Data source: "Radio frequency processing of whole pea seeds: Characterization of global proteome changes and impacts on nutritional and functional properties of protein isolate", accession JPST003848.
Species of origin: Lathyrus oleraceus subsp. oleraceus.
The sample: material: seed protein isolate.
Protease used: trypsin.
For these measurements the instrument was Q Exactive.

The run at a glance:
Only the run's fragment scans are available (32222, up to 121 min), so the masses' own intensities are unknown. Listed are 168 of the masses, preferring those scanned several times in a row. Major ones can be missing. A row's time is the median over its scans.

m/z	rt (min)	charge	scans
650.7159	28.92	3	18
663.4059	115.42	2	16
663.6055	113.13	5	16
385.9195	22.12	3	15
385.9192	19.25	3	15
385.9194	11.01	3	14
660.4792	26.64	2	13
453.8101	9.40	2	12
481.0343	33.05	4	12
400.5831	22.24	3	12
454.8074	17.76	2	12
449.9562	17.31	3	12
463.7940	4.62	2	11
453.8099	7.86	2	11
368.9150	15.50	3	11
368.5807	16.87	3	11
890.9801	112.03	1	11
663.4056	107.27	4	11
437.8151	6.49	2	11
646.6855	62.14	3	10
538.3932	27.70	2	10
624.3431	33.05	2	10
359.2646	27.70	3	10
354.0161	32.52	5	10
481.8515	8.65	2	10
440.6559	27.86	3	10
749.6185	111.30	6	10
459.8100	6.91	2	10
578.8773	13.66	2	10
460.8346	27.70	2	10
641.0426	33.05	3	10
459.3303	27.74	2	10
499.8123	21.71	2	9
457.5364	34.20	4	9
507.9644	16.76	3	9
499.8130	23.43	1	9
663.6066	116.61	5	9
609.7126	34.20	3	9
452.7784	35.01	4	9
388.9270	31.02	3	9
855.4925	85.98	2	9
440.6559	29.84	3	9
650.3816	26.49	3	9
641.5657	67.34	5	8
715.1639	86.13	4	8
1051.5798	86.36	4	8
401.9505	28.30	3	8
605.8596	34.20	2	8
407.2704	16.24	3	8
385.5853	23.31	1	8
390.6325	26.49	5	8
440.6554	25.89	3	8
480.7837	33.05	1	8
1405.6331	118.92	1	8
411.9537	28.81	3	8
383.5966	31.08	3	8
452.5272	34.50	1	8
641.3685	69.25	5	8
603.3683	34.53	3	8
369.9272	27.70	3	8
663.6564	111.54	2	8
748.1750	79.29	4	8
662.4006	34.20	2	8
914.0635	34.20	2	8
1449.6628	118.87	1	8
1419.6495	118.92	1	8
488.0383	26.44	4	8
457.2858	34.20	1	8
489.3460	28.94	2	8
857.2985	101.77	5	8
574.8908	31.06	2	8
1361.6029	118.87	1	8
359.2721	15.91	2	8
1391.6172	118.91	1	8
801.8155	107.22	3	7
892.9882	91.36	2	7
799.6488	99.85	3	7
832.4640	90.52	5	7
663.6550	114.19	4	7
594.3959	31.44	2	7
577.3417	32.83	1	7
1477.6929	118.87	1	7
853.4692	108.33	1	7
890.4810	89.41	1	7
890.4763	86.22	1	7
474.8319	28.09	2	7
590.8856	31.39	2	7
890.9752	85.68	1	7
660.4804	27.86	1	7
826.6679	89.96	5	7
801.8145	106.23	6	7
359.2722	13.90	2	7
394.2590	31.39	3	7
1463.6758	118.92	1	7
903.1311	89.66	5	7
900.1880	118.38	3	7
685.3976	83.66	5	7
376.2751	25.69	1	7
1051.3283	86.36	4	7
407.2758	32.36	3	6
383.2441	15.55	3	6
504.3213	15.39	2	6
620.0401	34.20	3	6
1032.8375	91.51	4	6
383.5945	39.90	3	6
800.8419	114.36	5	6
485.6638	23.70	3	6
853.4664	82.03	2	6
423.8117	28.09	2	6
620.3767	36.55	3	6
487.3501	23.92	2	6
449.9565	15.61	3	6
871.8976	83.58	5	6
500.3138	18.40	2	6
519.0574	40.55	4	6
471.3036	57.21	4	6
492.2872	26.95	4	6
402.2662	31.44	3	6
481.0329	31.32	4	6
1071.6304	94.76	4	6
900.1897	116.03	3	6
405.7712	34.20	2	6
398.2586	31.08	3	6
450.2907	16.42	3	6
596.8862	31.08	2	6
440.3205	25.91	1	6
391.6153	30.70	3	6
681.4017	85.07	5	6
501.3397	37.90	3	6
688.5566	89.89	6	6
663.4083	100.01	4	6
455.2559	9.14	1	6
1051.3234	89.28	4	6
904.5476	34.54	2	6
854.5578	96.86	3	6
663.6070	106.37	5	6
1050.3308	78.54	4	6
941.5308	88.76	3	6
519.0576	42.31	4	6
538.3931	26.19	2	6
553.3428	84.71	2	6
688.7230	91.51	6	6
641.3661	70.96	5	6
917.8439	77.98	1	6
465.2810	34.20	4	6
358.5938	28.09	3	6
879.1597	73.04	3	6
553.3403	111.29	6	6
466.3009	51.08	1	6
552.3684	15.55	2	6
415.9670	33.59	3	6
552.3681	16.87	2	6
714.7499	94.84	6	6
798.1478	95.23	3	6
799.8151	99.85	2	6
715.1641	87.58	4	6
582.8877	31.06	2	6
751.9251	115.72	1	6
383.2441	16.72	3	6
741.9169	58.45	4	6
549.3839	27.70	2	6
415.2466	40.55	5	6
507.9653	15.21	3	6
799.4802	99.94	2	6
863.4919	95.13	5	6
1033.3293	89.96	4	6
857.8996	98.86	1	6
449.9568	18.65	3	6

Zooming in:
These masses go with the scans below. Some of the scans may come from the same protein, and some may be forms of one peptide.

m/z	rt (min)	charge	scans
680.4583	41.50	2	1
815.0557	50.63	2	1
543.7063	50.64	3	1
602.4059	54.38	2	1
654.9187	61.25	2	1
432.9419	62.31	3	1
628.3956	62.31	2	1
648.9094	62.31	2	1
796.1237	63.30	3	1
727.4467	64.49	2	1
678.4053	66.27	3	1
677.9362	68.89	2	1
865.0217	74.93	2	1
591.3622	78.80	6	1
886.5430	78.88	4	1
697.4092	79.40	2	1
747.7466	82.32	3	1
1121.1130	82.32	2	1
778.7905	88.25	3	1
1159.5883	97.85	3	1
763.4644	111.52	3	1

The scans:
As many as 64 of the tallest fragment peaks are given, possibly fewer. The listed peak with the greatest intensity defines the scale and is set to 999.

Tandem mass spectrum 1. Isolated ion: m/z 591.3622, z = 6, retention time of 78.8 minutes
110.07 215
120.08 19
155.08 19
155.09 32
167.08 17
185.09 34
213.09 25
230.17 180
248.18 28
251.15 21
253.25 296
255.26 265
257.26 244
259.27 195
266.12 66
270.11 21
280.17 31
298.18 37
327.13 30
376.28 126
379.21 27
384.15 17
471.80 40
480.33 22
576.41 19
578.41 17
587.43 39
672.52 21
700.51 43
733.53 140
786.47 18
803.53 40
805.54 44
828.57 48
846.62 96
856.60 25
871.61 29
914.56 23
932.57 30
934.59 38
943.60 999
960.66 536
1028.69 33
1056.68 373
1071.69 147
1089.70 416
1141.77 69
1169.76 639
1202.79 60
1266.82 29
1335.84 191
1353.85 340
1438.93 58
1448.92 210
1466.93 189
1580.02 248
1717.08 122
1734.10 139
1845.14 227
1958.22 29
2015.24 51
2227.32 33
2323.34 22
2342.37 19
Marked peaks: 110.07 imm(H); 155.08 GP internal; 167.08 PS-H2O internal; 185.09 PS internal; 213.09 PD internal; 230.17 tag ion; 251.15 IH internal; 266.12 HQ internal; 270.11 GPD internal; 280.17 LPS-H2O internal; 298.18 LPS internal; 327.13 PDN internal; 376.28 y1; 379.21 IHQ internal; 384.15 GPDN internal; 587.43 b1; 672.52 a2; 700.51 b2; 733.53 y2; 828.57 b3; 846.62 y3; 914.56 b12-NH3++; 943.60 b4; 960.66 y4; 1028.69 a5; 1056.68 b5; 1071.69 y5-H2O; 1089.70 y5; 1141.77 a6; 1169.76 b6; 1202.79 y6; 1266.82 b7; 1335.84 b8-H2O; 1353.85 b8; 1438.93 a9; 1448.92 b9-H2O; 1466.93 b9; 1580.02 b10; 1717.08 b11; 1845.14 b12; 1958.22 b13; 2015.24 b14; 2227.32 b16; 2323.34 b17-H2O
Match: [TMT6plex]-K[TMT6plex]LQDILPSIIHQLGPDNLENLK[TMT6plex]K[TMT6plex] (secure)
From: Nascent polypeptide-associated complex subunit beta (KIW84_074232, A0A9D4ZXR2)

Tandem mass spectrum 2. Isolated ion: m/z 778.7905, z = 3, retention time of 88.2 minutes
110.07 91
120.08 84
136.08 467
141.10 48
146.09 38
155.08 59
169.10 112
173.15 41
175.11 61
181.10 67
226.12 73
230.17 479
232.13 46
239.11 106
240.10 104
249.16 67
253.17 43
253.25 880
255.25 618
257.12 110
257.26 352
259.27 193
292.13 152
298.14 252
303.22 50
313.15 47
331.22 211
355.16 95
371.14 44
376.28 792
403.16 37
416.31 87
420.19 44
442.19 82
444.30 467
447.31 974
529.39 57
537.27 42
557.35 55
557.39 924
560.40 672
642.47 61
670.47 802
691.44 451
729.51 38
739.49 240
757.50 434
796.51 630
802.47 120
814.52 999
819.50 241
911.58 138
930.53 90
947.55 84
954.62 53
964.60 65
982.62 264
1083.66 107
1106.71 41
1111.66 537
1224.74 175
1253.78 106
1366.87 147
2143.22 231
Marked peaks: 136.08 imm(Y); 141.10 PA-CO internal; 155.08 GP internal; 169.10 PA internal; 226.12 GPA internal; 230.17 tag ion; 257.12 QQ internal; 292.13 YQ internal; 298.14 PAE internal; 303.22 a1; 313.15 SGPA internal; 331.22 b1; 355.16 GPAE internal; 376.28 y1; 416.31 a2; 420.19 YQQ internal; 444.30 b2; 447.31 y2; 529.39 a3; 557.39 b3; 560.40 y3; 642.47 a4; 670.47 b4; 691.44 y4; 729.51 a5; 739.49 b5-H2O; 757.50 b5; 796.51 b6-H2O; 802.47 y5-NH3; 814.52 b6; 819.50 y5; 911.58 b7; 930.53 y6-NH3; 947.55 y6; 954.62 a8; 964.60 b8-H2O; 982.62 b8; 1083.66 a9; 1111.66 b9; 1224.74 b10
Match: [TMT6plex]-TILLSGPAELYQQMLAK[TMT6plex] (secure)
From: AAA+ ATPase domain-containing protein (KIW84_070795, A0A9D4VH48)

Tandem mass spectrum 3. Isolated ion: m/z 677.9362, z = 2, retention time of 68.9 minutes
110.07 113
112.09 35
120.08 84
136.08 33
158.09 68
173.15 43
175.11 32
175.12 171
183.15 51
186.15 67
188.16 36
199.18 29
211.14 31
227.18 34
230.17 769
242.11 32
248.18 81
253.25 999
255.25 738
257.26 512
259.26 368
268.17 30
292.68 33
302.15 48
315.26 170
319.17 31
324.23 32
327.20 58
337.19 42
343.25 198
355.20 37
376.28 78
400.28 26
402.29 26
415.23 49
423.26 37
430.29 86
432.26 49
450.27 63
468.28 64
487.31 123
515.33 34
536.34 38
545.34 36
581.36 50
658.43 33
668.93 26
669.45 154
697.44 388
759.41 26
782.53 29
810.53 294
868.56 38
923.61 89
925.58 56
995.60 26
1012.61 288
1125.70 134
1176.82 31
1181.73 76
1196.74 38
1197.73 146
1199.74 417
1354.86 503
Marked peaks: 112.09 imm(R-NH3); 158.09 y1-NH3; 175.12 y1; 230.17 tag ion; 242.11 SGP internal; 268.17 GPI internal; 302.15 y3-NH3; 315.26 a1; 319.17 y3; 324.23 PIL internal; 343.25 b1; 355.20 SGPI internal; 402.29 a2; 415.23 y4-NH3; 430.29 b2; 432.26 y4; 487.31 b3; 545.34 y5; 658.43 y6; 668.93 precursor-H2O++; 669.45 a5; 697.44 b5; 782.53 a6; 810.53 b6; 868.56 y8; 923.61 b7; 925.58 y9; 1012.61 y10; 1354.86 precursor
Match: [TMT6plex]-LSGPILILGSR (secure)
From: AAA+ ATPase domain-containing protein (KIW84_070795, A0A9D4VH48)

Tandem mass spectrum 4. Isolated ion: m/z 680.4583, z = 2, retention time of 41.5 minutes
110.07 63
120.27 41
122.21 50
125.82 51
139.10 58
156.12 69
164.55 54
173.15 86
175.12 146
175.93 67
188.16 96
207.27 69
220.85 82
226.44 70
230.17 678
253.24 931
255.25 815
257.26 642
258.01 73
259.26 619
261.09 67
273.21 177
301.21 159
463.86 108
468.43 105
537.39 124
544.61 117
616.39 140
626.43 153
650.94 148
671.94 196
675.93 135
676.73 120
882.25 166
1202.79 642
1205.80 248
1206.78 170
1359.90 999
Marked peaks: no assignments
Match: no confident match

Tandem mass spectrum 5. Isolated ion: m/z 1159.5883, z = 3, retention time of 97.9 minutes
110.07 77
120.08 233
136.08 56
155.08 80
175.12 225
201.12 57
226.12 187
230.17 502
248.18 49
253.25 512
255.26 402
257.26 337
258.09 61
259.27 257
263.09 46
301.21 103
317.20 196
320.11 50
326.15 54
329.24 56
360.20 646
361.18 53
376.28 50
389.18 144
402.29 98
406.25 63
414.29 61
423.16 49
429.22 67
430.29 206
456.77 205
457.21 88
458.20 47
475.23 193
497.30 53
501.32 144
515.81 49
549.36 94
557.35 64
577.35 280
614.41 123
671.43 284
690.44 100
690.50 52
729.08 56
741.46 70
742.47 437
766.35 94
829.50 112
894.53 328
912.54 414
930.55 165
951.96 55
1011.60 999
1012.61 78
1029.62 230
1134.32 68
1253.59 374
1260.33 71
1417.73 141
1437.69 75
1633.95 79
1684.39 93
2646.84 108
Marked peaks: 120.08 imm(F); 136.08 imm(Y); 155.08 PG internal; 175.12 y1; 201.12 LS internal; 226.12 APG internal; 230.17 tag ion; 263.09 MM internal; 301.21 b1; 320.11 MMG internal; 360.20 y3; 389.18 PGAY internal; 414.29 b2; 457.21 y4-H2O; 458.20 y4-NH3; 475.23 y4; 501.32 b3; 614.41 b4; 671.43 b5; 742.47 b6; 766.35 y6; 829.50 b7; 912.54 b8-H2O; 930.55 b8; 1011.60 b9-H2O; 1029.62 b9; 1253.59 y11; 1417.73 b13-H2O
Match: [TMT6plex]-ALSLGASTVMMGSFLAGSLEAPGAYVYQN[Deamidated]GQR (probable)
From: Inosine-5'-monophosphate dehydrogenase (KIW84_032991, A0A9D4XX99)

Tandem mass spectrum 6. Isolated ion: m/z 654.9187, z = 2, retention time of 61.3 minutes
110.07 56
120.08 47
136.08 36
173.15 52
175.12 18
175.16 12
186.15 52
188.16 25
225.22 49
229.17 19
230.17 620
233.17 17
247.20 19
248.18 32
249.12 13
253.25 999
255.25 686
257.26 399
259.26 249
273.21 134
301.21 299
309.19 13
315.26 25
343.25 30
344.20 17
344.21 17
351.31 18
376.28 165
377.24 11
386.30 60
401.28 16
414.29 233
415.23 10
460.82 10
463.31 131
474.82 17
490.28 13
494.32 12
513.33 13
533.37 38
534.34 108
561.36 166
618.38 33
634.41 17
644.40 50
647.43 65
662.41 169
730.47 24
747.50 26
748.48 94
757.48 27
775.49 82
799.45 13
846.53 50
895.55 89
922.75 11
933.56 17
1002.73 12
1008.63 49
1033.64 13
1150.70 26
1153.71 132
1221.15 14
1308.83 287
Marked peaks: 120.08 imm(F); 230.17 tag ion; 273.21 a1; 301.21 b1; 376.28 y1; 386.30 a2; 414.29 b2; 463.31 y2; 533.37 a3; 534.34 y3; 561.36 b3; 634.41 a4; 644.40 b4-H2O; 647.43 y4; 662.41 b4; 730.47 y5-H2O; 747.50 a5; 748.48 y5; 757.48 b5-H2O; 775.49 b5; 846.53 b6; 895.55 y6; 933.56 b7; 1008.63 y7; 1308.83 precursor
Match: [TMT6plex]-ALFTLASK[TMT6plex] (secure)
From: AAA+ ATPase domain-containing protein (KIW84_070795, A0A9D4VH48)

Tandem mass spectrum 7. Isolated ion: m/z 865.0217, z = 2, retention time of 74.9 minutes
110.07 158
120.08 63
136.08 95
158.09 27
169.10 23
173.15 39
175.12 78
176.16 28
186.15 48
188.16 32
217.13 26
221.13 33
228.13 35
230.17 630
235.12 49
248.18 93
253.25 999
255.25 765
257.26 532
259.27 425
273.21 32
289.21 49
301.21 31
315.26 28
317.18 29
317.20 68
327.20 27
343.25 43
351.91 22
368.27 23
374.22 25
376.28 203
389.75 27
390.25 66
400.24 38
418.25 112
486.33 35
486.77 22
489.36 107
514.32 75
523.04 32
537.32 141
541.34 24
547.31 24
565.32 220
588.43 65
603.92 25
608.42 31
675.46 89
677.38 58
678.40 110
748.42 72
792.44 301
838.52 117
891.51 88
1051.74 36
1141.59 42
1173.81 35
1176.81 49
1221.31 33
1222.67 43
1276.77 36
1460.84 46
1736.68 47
Marked peaks: 120.08 imm(F); 136.08 imm(Y); 230.17 tag ion; 289.21 a1; 317.20 b1; 327.20 LNV internal; 376.28 y1; 390.25 a2; 400.24 b2-H2O; 418.25 b2; 489.36 y2; 537.32 a3; 547.31 b3-H2O; 565.32 b3; 588.43 y3; 675.46 y4; 678.40 b4; 792.44 b5; 838.52 y5; 891.51 b6; 1222.67 b9-H2O
Match: [TMT6plex]-STFLNVYSVLK[TMT6plex] (secure)
From: Glycerol channel (KIW84_014731, A0A9D5BNV2)

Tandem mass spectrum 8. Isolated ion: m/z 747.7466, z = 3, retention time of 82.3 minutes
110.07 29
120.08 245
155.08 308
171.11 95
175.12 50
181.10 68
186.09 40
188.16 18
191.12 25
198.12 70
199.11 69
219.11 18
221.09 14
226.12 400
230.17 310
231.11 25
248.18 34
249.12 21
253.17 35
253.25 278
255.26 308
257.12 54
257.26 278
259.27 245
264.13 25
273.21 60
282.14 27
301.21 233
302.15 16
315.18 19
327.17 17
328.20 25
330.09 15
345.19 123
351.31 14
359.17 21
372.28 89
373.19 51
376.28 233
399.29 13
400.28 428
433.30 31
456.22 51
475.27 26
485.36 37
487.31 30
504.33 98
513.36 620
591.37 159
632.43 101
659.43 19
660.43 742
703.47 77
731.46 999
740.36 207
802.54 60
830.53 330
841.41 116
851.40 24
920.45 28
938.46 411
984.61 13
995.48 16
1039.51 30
Marked peaks: 120.08 imm(F); 155.08 PG internal; 171.11 AV internal; 181.10 TP-H2O internal; 191.12 FA-CO internal; 199.11 TP internal; 219.11 FA internal; 226.12 PGA internal; 230.17 tag ion; 231.11 FT-H2O internal; 249.12 FT internal; 273.21 a1; 301.21 b1; 372.28 a2; 373.19 PGAF internal; 376.28 y1; 400.28 b2; 485.36 a3; 487.31 y2-NH3; 504.33 y2; 513.36 b3; 591.37 y3; 632.43 a4; 660.43 b4; 703.47 a5; 731.46 b5; 740.36 y4; 802.54 a6; 830.53 b6; 841.41 y5; 920.45 y6-H2O; 938.46 y6; 984.61 b8; 1039.51 y7
Match: [+229.1629]-AVLFAVPGAFTPTC[+45.9877]SQK[+229.1629] (probable)
From: Glutaredoxin-dependent peroxiredoxin (KIW84_031438, A0A9D5AXF8)

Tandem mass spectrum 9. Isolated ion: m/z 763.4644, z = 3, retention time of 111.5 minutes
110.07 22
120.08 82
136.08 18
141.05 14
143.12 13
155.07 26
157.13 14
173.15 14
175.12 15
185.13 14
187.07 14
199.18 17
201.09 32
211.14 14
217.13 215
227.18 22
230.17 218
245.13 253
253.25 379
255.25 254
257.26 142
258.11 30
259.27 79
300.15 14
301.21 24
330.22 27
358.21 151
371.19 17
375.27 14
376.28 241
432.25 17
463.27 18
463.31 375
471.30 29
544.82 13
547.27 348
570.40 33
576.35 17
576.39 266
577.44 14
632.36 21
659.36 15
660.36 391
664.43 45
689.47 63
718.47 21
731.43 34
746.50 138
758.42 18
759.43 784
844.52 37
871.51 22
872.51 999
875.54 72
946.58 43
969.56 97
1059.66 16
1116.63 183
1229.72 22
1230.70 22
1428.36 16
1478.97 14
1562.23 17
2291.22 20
Marked peaks: 120.08 imm(F); 157.13 LA-CO internal; 185.13 LA internal; 187.07 EG internal; 199.18 LL-CO internal; 201.09 AE internal; 211.14 LP internal; 217.13 PF-CO internal; 227.18 LL internal; 230.17 tag ion; 245.13 PF internal; 258.11 AEG internal; 300.15 EGI internal; 301.21 b1; 358.21 LPF internal; 371.19 LAEG internal; 376.28 y1; 432.25 b2; 463.31 y2; 471.30 LPFL internal; 547.27 b3; 576.39 y3; 632.36 a4; 660.36 b4; 689.47 y4; 731.43 a5; 746.50 y5; 759.43 b5; 844.52 a6; 872.51 b6; 875.54 y6; 946.58 y7; 969.56 b7; 1059.66 y8; 1116.63 b8; 1229.72 b9
Match: [TMT6plex]-AMDIVLPFLLAEGILSK[TMT6plex] (secure)
From: ARM repeat superfamily protein (KIW84_020607, A0A9D4Y5J2)

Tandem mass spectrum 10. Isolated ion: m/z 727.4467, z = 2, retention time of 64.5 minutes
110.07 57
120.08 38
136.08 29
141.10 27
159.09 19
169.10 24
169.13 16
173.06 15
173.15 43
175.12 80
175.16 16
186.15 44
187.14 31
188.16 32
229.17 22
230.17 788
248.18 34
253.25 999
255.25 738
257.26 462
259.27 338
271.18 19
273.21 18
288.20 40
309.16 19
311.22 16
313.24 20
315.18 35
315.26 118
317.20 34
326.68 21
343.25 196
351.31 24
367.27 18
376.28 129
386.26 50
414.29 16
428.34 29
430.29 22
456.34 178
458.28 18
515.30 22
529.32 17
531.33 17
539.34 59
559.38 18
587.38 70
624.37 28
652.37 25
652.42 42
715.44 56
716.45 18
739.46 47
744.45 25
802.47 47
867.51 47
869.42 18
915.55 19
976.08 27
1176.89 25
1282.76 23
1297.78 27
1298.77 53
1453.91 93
Marked peaks: 136.08 imm(Y); 230.17 tag ion; 315.26 a1; 343.25 b1; 376.28 y1; 428.34 a2; 456.34 b2; 539.34 y2; 559.38 a3; 587.38 b3; 652.42 y3; 715.44 b4; 739.46 y4; 802.47 b5; 867.51 y5; 915.55 b6
Match: [TMT6plex]-LLMQSLYK[TMT6plex] (secure)
From: AAA+ ATPase domain-containing protein (KIW84_070795, A0A9D4VH48)

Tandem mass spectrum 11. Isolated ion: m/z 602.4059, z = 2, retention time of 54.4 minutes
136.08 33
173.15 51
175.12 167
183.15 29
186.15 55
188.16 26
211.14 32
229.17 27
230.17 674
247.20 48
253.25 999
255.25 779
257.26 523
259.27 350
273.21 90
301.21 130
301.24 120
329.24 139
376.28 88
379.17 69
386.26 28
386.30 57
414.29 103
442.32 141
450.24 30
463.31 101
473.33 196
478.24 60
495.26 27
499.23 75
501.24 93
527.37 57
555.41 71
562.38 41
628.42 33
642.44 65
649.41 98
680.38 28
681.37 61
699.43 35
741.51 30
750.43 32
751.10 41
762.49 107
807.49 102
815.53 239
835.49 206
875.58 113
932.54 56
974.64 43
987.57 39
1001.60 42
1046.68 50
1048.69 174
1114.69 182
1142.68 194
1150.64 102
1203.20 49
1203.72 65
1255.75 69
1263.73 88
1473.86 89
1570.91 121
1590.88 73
Marked peaks: 230.17 tag ion; 301.24 a1; 329.24 b1; 376.28 y1; 442.32 b2; 463.31 y2; 555.41 b3; 562.38 y3; 642.44 b4; 649.41 y4; 741.51 b5; 762.49 y5; 875.58 y6
Match: [TMT6plex]-VLLSVSK[TMT6plex] (probable)
From: AAA+ ATPase domain-containing protein (KIW84_070795, A0A9D4VH48)

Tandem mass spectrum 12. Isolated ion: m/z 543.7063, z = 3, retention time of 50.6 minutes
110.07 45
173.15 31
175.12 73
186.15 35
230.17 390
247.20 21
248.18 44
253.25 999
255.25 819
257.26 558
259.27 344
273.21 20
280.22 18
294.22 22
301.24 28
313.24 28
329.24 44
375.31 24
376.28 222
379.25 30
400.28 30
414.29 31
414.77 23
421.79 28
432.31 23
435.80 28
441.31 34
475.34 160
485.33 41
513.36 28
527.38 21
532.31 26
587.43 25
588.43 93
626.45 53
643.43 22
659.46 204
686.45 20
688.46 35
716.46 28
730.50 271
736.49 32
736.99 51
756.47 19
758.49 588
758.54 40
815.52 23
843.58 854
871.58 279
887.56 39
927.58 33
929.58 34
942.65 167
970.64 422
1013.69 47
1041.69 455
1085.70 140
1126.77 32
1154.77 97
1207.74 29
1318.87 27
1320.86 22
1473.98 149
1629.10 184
Marked peaks: 230.17 tag ion; 294.22 b1++; 376.28 y1; 475.34 y2; 587.43 b1; 588.43 y3; 659.46 y4; 730.50 a3; 758.49 b3; 843.58 a4; 871.58 b4; 942.65 a5; 970.64 b5; 1013.69 a6; 1041.69 b6; 1126.77 a7; 1154.77 b7; 1629.10 precursor
Match: [TMT6plex]-K[TMT6plex]GNIVALVK[TMT6plex] (secure)
From: Inosine-5'-monophosphate dehydrogenase (KIW84_032991, A0A9D4XX99)

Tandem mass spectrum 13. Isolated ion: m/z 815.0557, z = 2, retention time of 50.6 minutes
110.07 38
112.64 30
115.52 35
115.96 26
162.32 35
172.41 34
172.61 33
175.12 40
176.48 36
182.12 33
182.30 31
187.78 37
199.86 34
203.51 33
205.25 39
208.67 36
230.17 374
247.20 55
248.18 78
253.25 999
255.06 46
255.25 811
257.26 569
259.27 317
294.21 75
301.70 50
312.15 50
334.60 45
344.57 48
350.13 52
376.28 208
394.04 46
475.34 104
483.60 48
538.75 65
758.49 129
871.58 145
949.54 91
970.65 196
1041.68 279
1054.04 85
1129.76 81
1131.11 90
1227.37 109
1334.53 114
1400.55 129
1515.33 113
The same neutral mass as scan 12, in a different charge state and at about the same time. Shared peaks include that scan's b3, b4, b5, b6, y1 and y2.
Marked peaks: 230.17 tag ion; 376.28 y1; 475.34 y2; 758.49 b3; 871.58 b4; 970.65 b5; 1041.68 b6
Match: [TMT6plex]-K[TMT6plex]GNIVALVK[TMT6plex] (secure)
From: Inosine-5'-monophosphate dehydrogenase (KIW84_032991, A0A9D4XX99)

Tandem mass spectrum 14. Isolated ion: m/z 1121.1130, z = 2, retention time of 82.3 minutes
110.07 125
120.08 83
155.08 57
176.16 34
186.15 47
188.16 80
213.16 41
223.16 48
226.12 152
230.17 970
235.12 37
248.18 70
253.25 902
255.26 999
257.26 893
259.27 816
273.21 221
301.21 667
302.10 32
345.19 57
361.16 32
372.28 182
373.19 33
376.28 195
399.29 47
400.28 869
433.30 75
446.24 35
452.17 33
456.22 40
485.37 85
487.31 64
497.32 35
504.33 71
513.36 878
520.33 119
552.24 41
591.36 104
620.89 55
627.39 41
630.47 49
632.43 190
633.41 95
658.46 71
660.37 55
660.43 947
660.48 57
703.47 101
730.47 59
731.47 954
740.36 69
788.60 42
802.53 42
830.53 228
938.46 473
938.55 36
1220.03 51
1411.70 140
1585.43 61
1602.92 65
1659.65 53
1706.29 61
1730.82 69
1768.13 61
Same neutral mass as scan 8, at another charge and at about the same time. The peaks in common include that scan's b4, b5, b6, y1, y2, y3, y4 and y6.
Marked peaks: 120.08 imm(F); 155.08 PG internal; 213.16 VL internal; 226.12 PGA internal; 230.17 tag ion; 273.21 a1; 301.21 b1; 372.28 a2; 373.19 PGAF internal; 376.28 y1; 400.28 b2; 485.37 a3; 487.31 y2-NH3; 504.33 y2; 513.36 b3; 591.36 y3; 632.43 a4; 660.43 b4; 703.47 a5; 731.47 b5; 740.36 y4; 802.53 a6; 830.53 b6; 938.46 y6; 1411.70 y11
Match: [+229.1629]-AVLFAVPGAFTPTC[+45.9877]SQK[+229.1629] (probable)
From: Glutaredoxin-dependent peroxiredoxin (KIW84_031438, A0A9D5AXF8)

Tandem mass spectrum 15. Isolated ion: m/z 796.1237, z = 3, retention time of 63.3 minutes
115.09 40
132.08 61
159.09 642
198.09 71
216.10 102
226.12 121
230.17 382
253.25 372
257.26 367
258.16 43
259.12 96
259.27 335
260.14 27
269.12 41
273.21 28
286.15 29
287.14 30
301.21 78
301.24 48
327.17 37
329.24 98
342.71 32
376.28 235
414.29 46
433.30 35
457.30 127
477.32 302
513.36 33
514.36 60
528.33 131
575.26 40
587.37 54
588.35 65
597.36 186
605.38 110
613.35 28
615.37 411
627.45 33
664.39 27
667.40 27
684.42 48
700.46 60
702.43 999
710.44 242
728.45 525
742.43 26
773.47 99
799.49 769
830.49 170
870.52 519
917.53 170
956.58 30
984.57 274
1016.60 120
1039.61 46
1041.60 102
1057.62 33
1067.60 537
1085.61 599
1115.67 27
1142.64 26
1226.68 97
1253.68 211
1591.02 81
Marked peaks: 159.09 imm(W); 198.09 NT-H2O internal; 216.10 NT internal; 226.12 PQ internal; 230.17 tag ion; 258.16 WV-CO internal; 269.12 QAS-H2O internal; 286.15 WV internal; 287.14 QAS internal; 301.24 a1; 327.17 PQT internal; 329.24 b1; 342.71 y4-H2O++; 376.28 y1; 457.30 b2; 477.32 y2; 528.33 b3; 587.37 y3-H2O; 588.35 y3-NH3; 597.36 b4-H2O; 605.38 y3; 615.37 b4; 684.42 y4-H2O; 700.46 a5; 702.43 y4; 710.44 b5-H2O; 728.45 b5; 773.47 y5; 799.49 b6; 830.49 y6; 870.52 b7; 917.53 y7; 956.58 a8; 984.57 b8; 1016.60 y8; 1057.62 a9; 1067.60 b9-H2O; 1085.61 b9; 1115.67 y9; 1253.68 b10-H2O
Match: [TMT6plex]-VQASIAANTWVVSGAPQTK[TMT6plex] (secure)
From: Nascent polypeptide-associated complex subunit beta (KIW84_074232, A0A9D4ZXR2)

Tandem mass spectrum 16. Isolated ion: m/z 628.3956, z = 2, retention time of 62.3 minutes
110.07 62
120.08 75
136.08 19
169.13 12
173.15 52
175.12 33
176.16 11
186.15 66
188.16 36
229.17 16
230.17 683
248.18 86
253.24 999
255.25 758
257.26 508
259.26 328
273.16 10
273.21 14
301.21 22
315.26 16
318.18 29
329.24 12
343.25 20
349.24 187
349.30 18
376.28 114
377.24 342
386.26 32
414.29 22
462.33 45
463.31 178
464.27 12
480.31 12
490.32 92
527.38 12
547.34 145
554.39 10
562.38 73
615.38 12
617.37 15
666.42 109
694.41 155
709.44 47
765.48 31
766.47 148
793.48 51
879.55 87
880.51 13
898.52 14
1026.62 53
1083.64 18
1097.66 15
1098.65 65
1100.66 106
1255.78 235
Marked peaks: 120.08 imm(F); 230.17 tag ion; 318.18 IGF internal; 349.24 a1; 376.28 y1; 377.24 b1; 462.33 a2; 463.31 y2; 490.32 b2; 547.34 b3; 562.38 y3; 666.42 a4; 694.41 b4; 709.44 y4; 765.48 a5; 766.47 y5; 793.48 b5; 879.55 y6; 880.51 b6; 1255.78 precursor
Match: [TMT6plex]-FIGFVSK[TMT6plex] (secure)
From: Inosine-5'-monophosphate dehydrogenase (KIW84_032991, A0A9D4XX99)

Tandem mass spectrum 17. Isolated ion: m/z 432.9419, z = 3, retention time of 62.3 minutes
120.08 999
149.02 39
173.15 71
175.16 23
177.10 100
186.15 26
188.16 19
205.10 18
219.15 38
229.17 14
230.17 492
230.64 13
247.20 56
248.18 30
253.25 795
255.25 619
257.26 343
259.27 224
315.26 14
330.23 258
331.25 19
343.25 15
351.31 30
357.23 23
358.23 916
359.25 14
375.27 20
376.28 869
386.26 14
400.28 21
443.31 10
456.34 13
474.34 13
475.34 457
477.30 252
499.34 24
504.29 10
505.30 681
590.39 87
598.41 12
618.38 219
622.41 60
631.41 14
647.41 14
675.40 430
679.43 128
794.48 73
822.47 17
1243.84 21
Marked peaks: 120.08 imm(F); 177.10 GF-CO internal; 205.10 GF internal; 230.17 tag ion; 330.23 a1; 358.23 b1; 359.25 y1-NH3; 376.28 y1; 475.34 y2; 477.30 a2; 505.30 b2; 590.39 a3; 618.38 b3; 622.41 y3; 647.41 a4; 675.40 b4; 679.43 y4; 794.48 a5; 822.47 b5
Match: [TMT6plex]-QFLGFVK[TMT6plex] (secure)
From: Translationally-controlled tumor protein homolog (TCTP, P50906)

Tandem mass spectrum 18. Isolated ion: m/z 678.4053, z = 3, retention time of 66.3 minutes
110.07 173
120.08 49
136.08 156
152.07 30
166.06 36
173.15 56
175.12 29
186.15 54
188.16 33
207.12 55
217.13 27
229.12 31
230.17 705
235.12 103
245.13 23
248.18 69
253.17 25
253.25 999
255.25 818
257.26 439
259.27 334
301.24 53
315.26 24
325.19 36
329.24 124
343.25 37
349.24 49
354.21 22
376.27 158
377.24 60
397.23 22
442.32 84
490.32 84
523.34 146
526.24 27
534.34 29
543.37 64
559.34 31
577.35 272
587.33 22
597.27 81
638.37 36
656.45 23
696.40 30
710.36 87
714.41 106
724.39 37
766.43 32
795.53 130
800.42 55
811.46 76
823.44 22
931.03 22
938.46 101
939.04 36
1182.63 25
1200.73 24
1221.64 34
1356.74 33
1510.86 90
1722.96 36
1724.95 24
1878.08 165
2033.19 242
Marked peaks: 120.08 imm(F); 230.17 tag ion; 301.24 a1; 329.24 b1; 376.27 y1; 442.32 b2; 523.34 y2; 543.37 b3; 638.37 y3; 656.45 b4; 766.43 y4; 795.53 b5-NH3; 1221.64 y8; 1510.86 b11; 2033.19 precursor
Match: [TMT6plex]-VITLRPLNMQDFK[TMT6plex] (probable)
From: AAA+ ATPase domain-containing protein (KIW84_070795, A0A9D4VH48)

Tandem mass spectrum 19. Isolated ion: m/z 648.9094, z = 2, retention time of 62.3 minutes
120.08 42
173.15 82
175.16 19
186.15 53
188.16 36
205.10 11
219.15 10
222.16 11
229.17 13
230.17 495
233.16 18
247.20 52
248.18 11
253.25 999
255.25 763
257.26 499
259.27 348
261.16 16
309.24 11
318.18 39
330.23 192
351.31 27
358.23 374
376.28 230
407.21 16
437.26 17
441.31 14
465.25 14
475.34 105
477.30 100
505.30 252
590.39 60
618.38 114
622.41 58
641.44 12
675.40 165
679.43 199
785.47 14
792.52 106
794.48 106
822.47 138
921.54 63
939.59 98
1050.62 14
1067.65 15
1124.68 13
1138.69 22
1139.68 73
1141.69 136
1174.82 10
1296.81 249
The same neutral mass as scan 17, in a different charge state and at about the same time. Recurring here: scan 17's b2, b3, b4, b5, y1, y2, y3 and y4.
Marked peaks: 120.08 imm(F); 230.17 tag ion; 318.18 FLG internal; 330.23 a1; 358.23 b1; 376.28 y1; 465.25 FLGF internal; 475.34 y2; 477.30 a2; 505.30 b2; 590.39 a3; 618.38 b3; 622.41 y3; 675.40 b4; 679.43 y4; 792.52 y5; 794.48 a5; 822.47 b5; 921.54 b6; 939.59 y6; 1296.81 precursor
Match: [TMT6plex]-QFLGFVK[TMT6plex] (secure)
From: Translationally-controlled tumor protein homolog (TCTP, P50906)

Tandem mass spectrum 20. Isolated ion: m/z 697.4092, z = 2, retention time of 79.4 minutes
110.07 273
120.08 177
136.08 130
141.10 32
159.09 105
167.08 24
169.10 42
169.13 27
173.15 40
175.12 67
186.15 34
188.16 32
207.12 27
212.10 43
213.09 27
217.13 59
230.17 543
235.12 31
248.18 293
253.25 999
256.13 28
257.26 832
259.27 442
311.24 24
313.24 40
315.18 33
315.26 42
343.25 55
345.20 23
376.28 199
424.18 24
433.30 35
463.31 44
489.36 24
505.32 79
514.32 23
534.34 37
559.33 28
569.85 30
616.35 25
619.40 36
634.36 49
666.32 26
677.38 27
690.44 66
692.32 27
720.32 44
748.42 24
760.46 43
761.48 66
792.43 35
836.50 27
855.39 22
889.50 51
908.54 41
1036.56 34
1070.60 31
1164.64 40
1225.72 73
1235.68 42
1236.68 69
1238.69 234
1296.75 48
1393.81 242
Marked peaks: no assignments
Match: none found

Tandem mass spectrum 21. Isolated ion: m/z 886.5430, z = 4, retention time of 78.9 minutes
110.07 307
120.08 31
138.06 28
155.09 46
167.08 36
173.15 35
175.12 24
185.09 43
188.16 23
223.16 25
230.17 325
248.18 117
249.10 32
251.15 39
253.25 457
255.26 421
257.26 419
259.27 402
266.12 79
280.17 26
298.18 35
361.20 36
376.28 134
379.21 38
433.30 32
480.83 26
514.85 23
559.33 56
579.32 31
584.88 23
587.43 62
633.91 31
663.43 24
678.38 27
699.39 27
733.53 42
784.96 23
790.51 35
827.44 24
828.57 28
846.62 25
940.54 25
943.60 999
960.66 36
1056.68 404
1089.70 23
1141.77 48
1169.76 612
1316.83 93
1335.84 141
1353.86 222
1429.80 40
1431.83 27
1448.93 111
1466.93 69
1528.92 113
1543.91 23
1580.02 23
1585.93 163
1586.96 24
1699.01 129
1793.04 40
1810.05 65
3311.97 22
The same neutral mass as scan 1, at another charge and at about the same time. Recurring here: scan 1's b8, b9, b10, y1, y2, y3, y4 and y5.
Marked peaks: 110.07 imm(H); 167.08 PS-H2O internal; 185.09 PS internal; 223.16 IH-CO internal; 230.17 tag ion; 251.15 IH internal; 266.12 HQ internal; 280.17 LPS-H2O internal; 298.18 LPS internal; 376.28 y1; 379.21 IHQ internal; 480.83 y4++; 587.43 b1; 633.91 b7++; 733.53 y2; 784.96 y10-NH3++; 790.51 b10++; 828.57 b3; 846.62 y3; 943.60 b4; 960.66 y4; 1056.68 b5; 1089.70 y5; 1141.77 a6; 1169.76 b6; 1316.83 y7; 1335.84 b8-H2O; 1353.86 b8; 1448.93 b9-H2O; 1466.93 b9; 1528.92 y9; 1580.02 b10; 1585.93 y10; 1699.01 y11; 1810.05 y12-NH3
Match: [TMT6plex]-K[TMT6plex]LQDILPSIIHQLGPDNLENLK[TMT6plex]K[TMT6plex] (secure)
From: Nascent polypeptide-associated complex subunit beta (KIW84_074232, A0A9D4ZXR2)

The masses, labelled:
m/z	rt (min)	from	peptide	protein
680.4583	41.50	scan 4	not assigned	-
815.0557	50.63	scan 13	[TMT6plex]-K[TMT6plex]GNIVALVK[TMT6plex]	Inosine-5'-monophosphate dehydrogenase (A0A9D4XX99)
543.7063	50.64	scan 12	[TMT6plex]-K[TMT6plex]GNIVALVK[TMT6plex]	Inosine-5'-monophosphate dehydrogenase (A0A9D4XX99)
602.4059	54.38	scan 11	[TMT6plex]-VLLSVSK[TMT6plex]	AAA+ ATPase domain-containing protein (A0A9D4VH48)
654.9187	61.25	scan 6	[TMT6plex]-ALFTLASK[TMT6plex]	AAA+ ATPase domain-containing protein (A0A9D4VH48)
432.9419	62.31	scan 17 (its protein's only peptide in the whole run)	[TMT6plex]-QFLGFVK[TMT6plex]	TCTP (rests on one peptide)
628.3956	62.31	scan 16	[TMT6plex]-FIGFVSK[TMT6plex]	Inosine-5'-monophosphate dehydrogenase (A0A9D4XX99)
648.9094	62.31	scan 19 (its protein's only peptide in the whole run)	[TMT6plex]-QFLGFVK[TMT6plex]	TCTP (rests on one peptide)
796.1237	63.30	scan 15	[TMT6plex]-VQASIAANTWVVSGAPQTK[TMT6plex]	Nascent polypeptide-associated complex subunit beta (A0A9D4ZXR2)
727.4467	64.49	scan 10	[TMT6plex]-LLMQSLYK[TMT6plex]	AAA+ ATPase domain-containing protein (A0A9D4VH48)
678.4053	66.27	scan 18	[TMT6plex]-VITLRPLNMQDFK[TMT6plex]	AAA+ ATPase domain-containing protein (A0A9D4VH48)
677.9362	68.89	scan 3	[TMT6plex]-LSGPILILGSR	AAA+ ATPase domain-containing protein (A0A9D4VH48)
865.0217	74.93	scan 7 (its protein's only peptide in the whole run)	[TMT6plex]-STFLNVYSVLK[TMT6plex]	Glycerol channel (A0A9D5BNV2) (rests on one peptide)
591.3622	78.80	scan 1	[TMT6plex]-K[TMT6plex]LQDILPSIIHQLGPDNLENLK[TMT6plex]K[TMT6plex]	Nascent polypeptide-associated complex subunit beta (A0A9D4ZXR2)
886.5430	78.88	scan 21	[TMT6plex]-K[TMT6plex]LQDILPSIIHQLGPDNLENLK[TMT6plex]K[TMT6plex]	Nascent polypeptide-associated complex subunit beta (A0A9D4ZXR2)
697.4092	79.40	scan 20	not assigned	-
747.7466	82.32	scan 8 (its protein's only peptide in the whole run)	[+229.1629]-AVLFAVPGAFTPTC[+45.9877]SQK[+229.1629]	Glutaredoxin-dependent peroxiredoxin (A0A9D5AXF8) (rests on one peptide)
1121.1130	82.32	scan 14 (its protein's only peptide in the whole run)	[+229.1629]-AVLFAVPGAFTPTC[+45.9877]SQK[+229.1629]	Glutaredoxin-dependent peroxiredoxin (A0A9D5AXF8) (rests on one peptide)
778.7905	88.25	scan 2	[TMT6plex]-TILLSGPAELYQQMLAK[TMT6plex]	AAA+ ATPase domain-containing protein (A0A9D4VH48)
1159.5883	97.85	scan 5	[TMT6plex]-ALSLGASTVMMGSFLAGSLEAPGAYVYQN[Deamidated]GQR	Inosine-5'-monophosphate dehydrogenase (A0A9D4XX99)
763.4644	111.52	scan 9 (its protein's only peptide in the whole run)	[TMT6plex]-AMDIVLPFLLAEGILSK[TMT6plex]	ARM repeat superfamily protein (A0A9D4Y5J2) (rests on one peptide)

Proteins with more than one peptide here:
- Scans 1, 15 and 21: 2 peptides of Nascent polypeptide-associated complex subunit beta (KIW84_074232, A0A9D4ZXR2). These scans cover residues 99-140 of its 187 residues.
- Scans 2, 3, 6, 10, 11 and 18: 6 peptides of AAA+ ATPase domain-containing protein (KIW84_070795, A0A9D4VH48). These scans cover residues 109-125, 251-265, 297-307, 634-641 and 808-820 of its 862 residues.
- Scans 5, 12, 13 and 16: 3 peptides of Inosine-5'-monophosphate dehydrogenase (KIW84_032991, A0A9D4XX99). These scans cover residues 145-151, 192-200 and 366-397 of its 502 residues.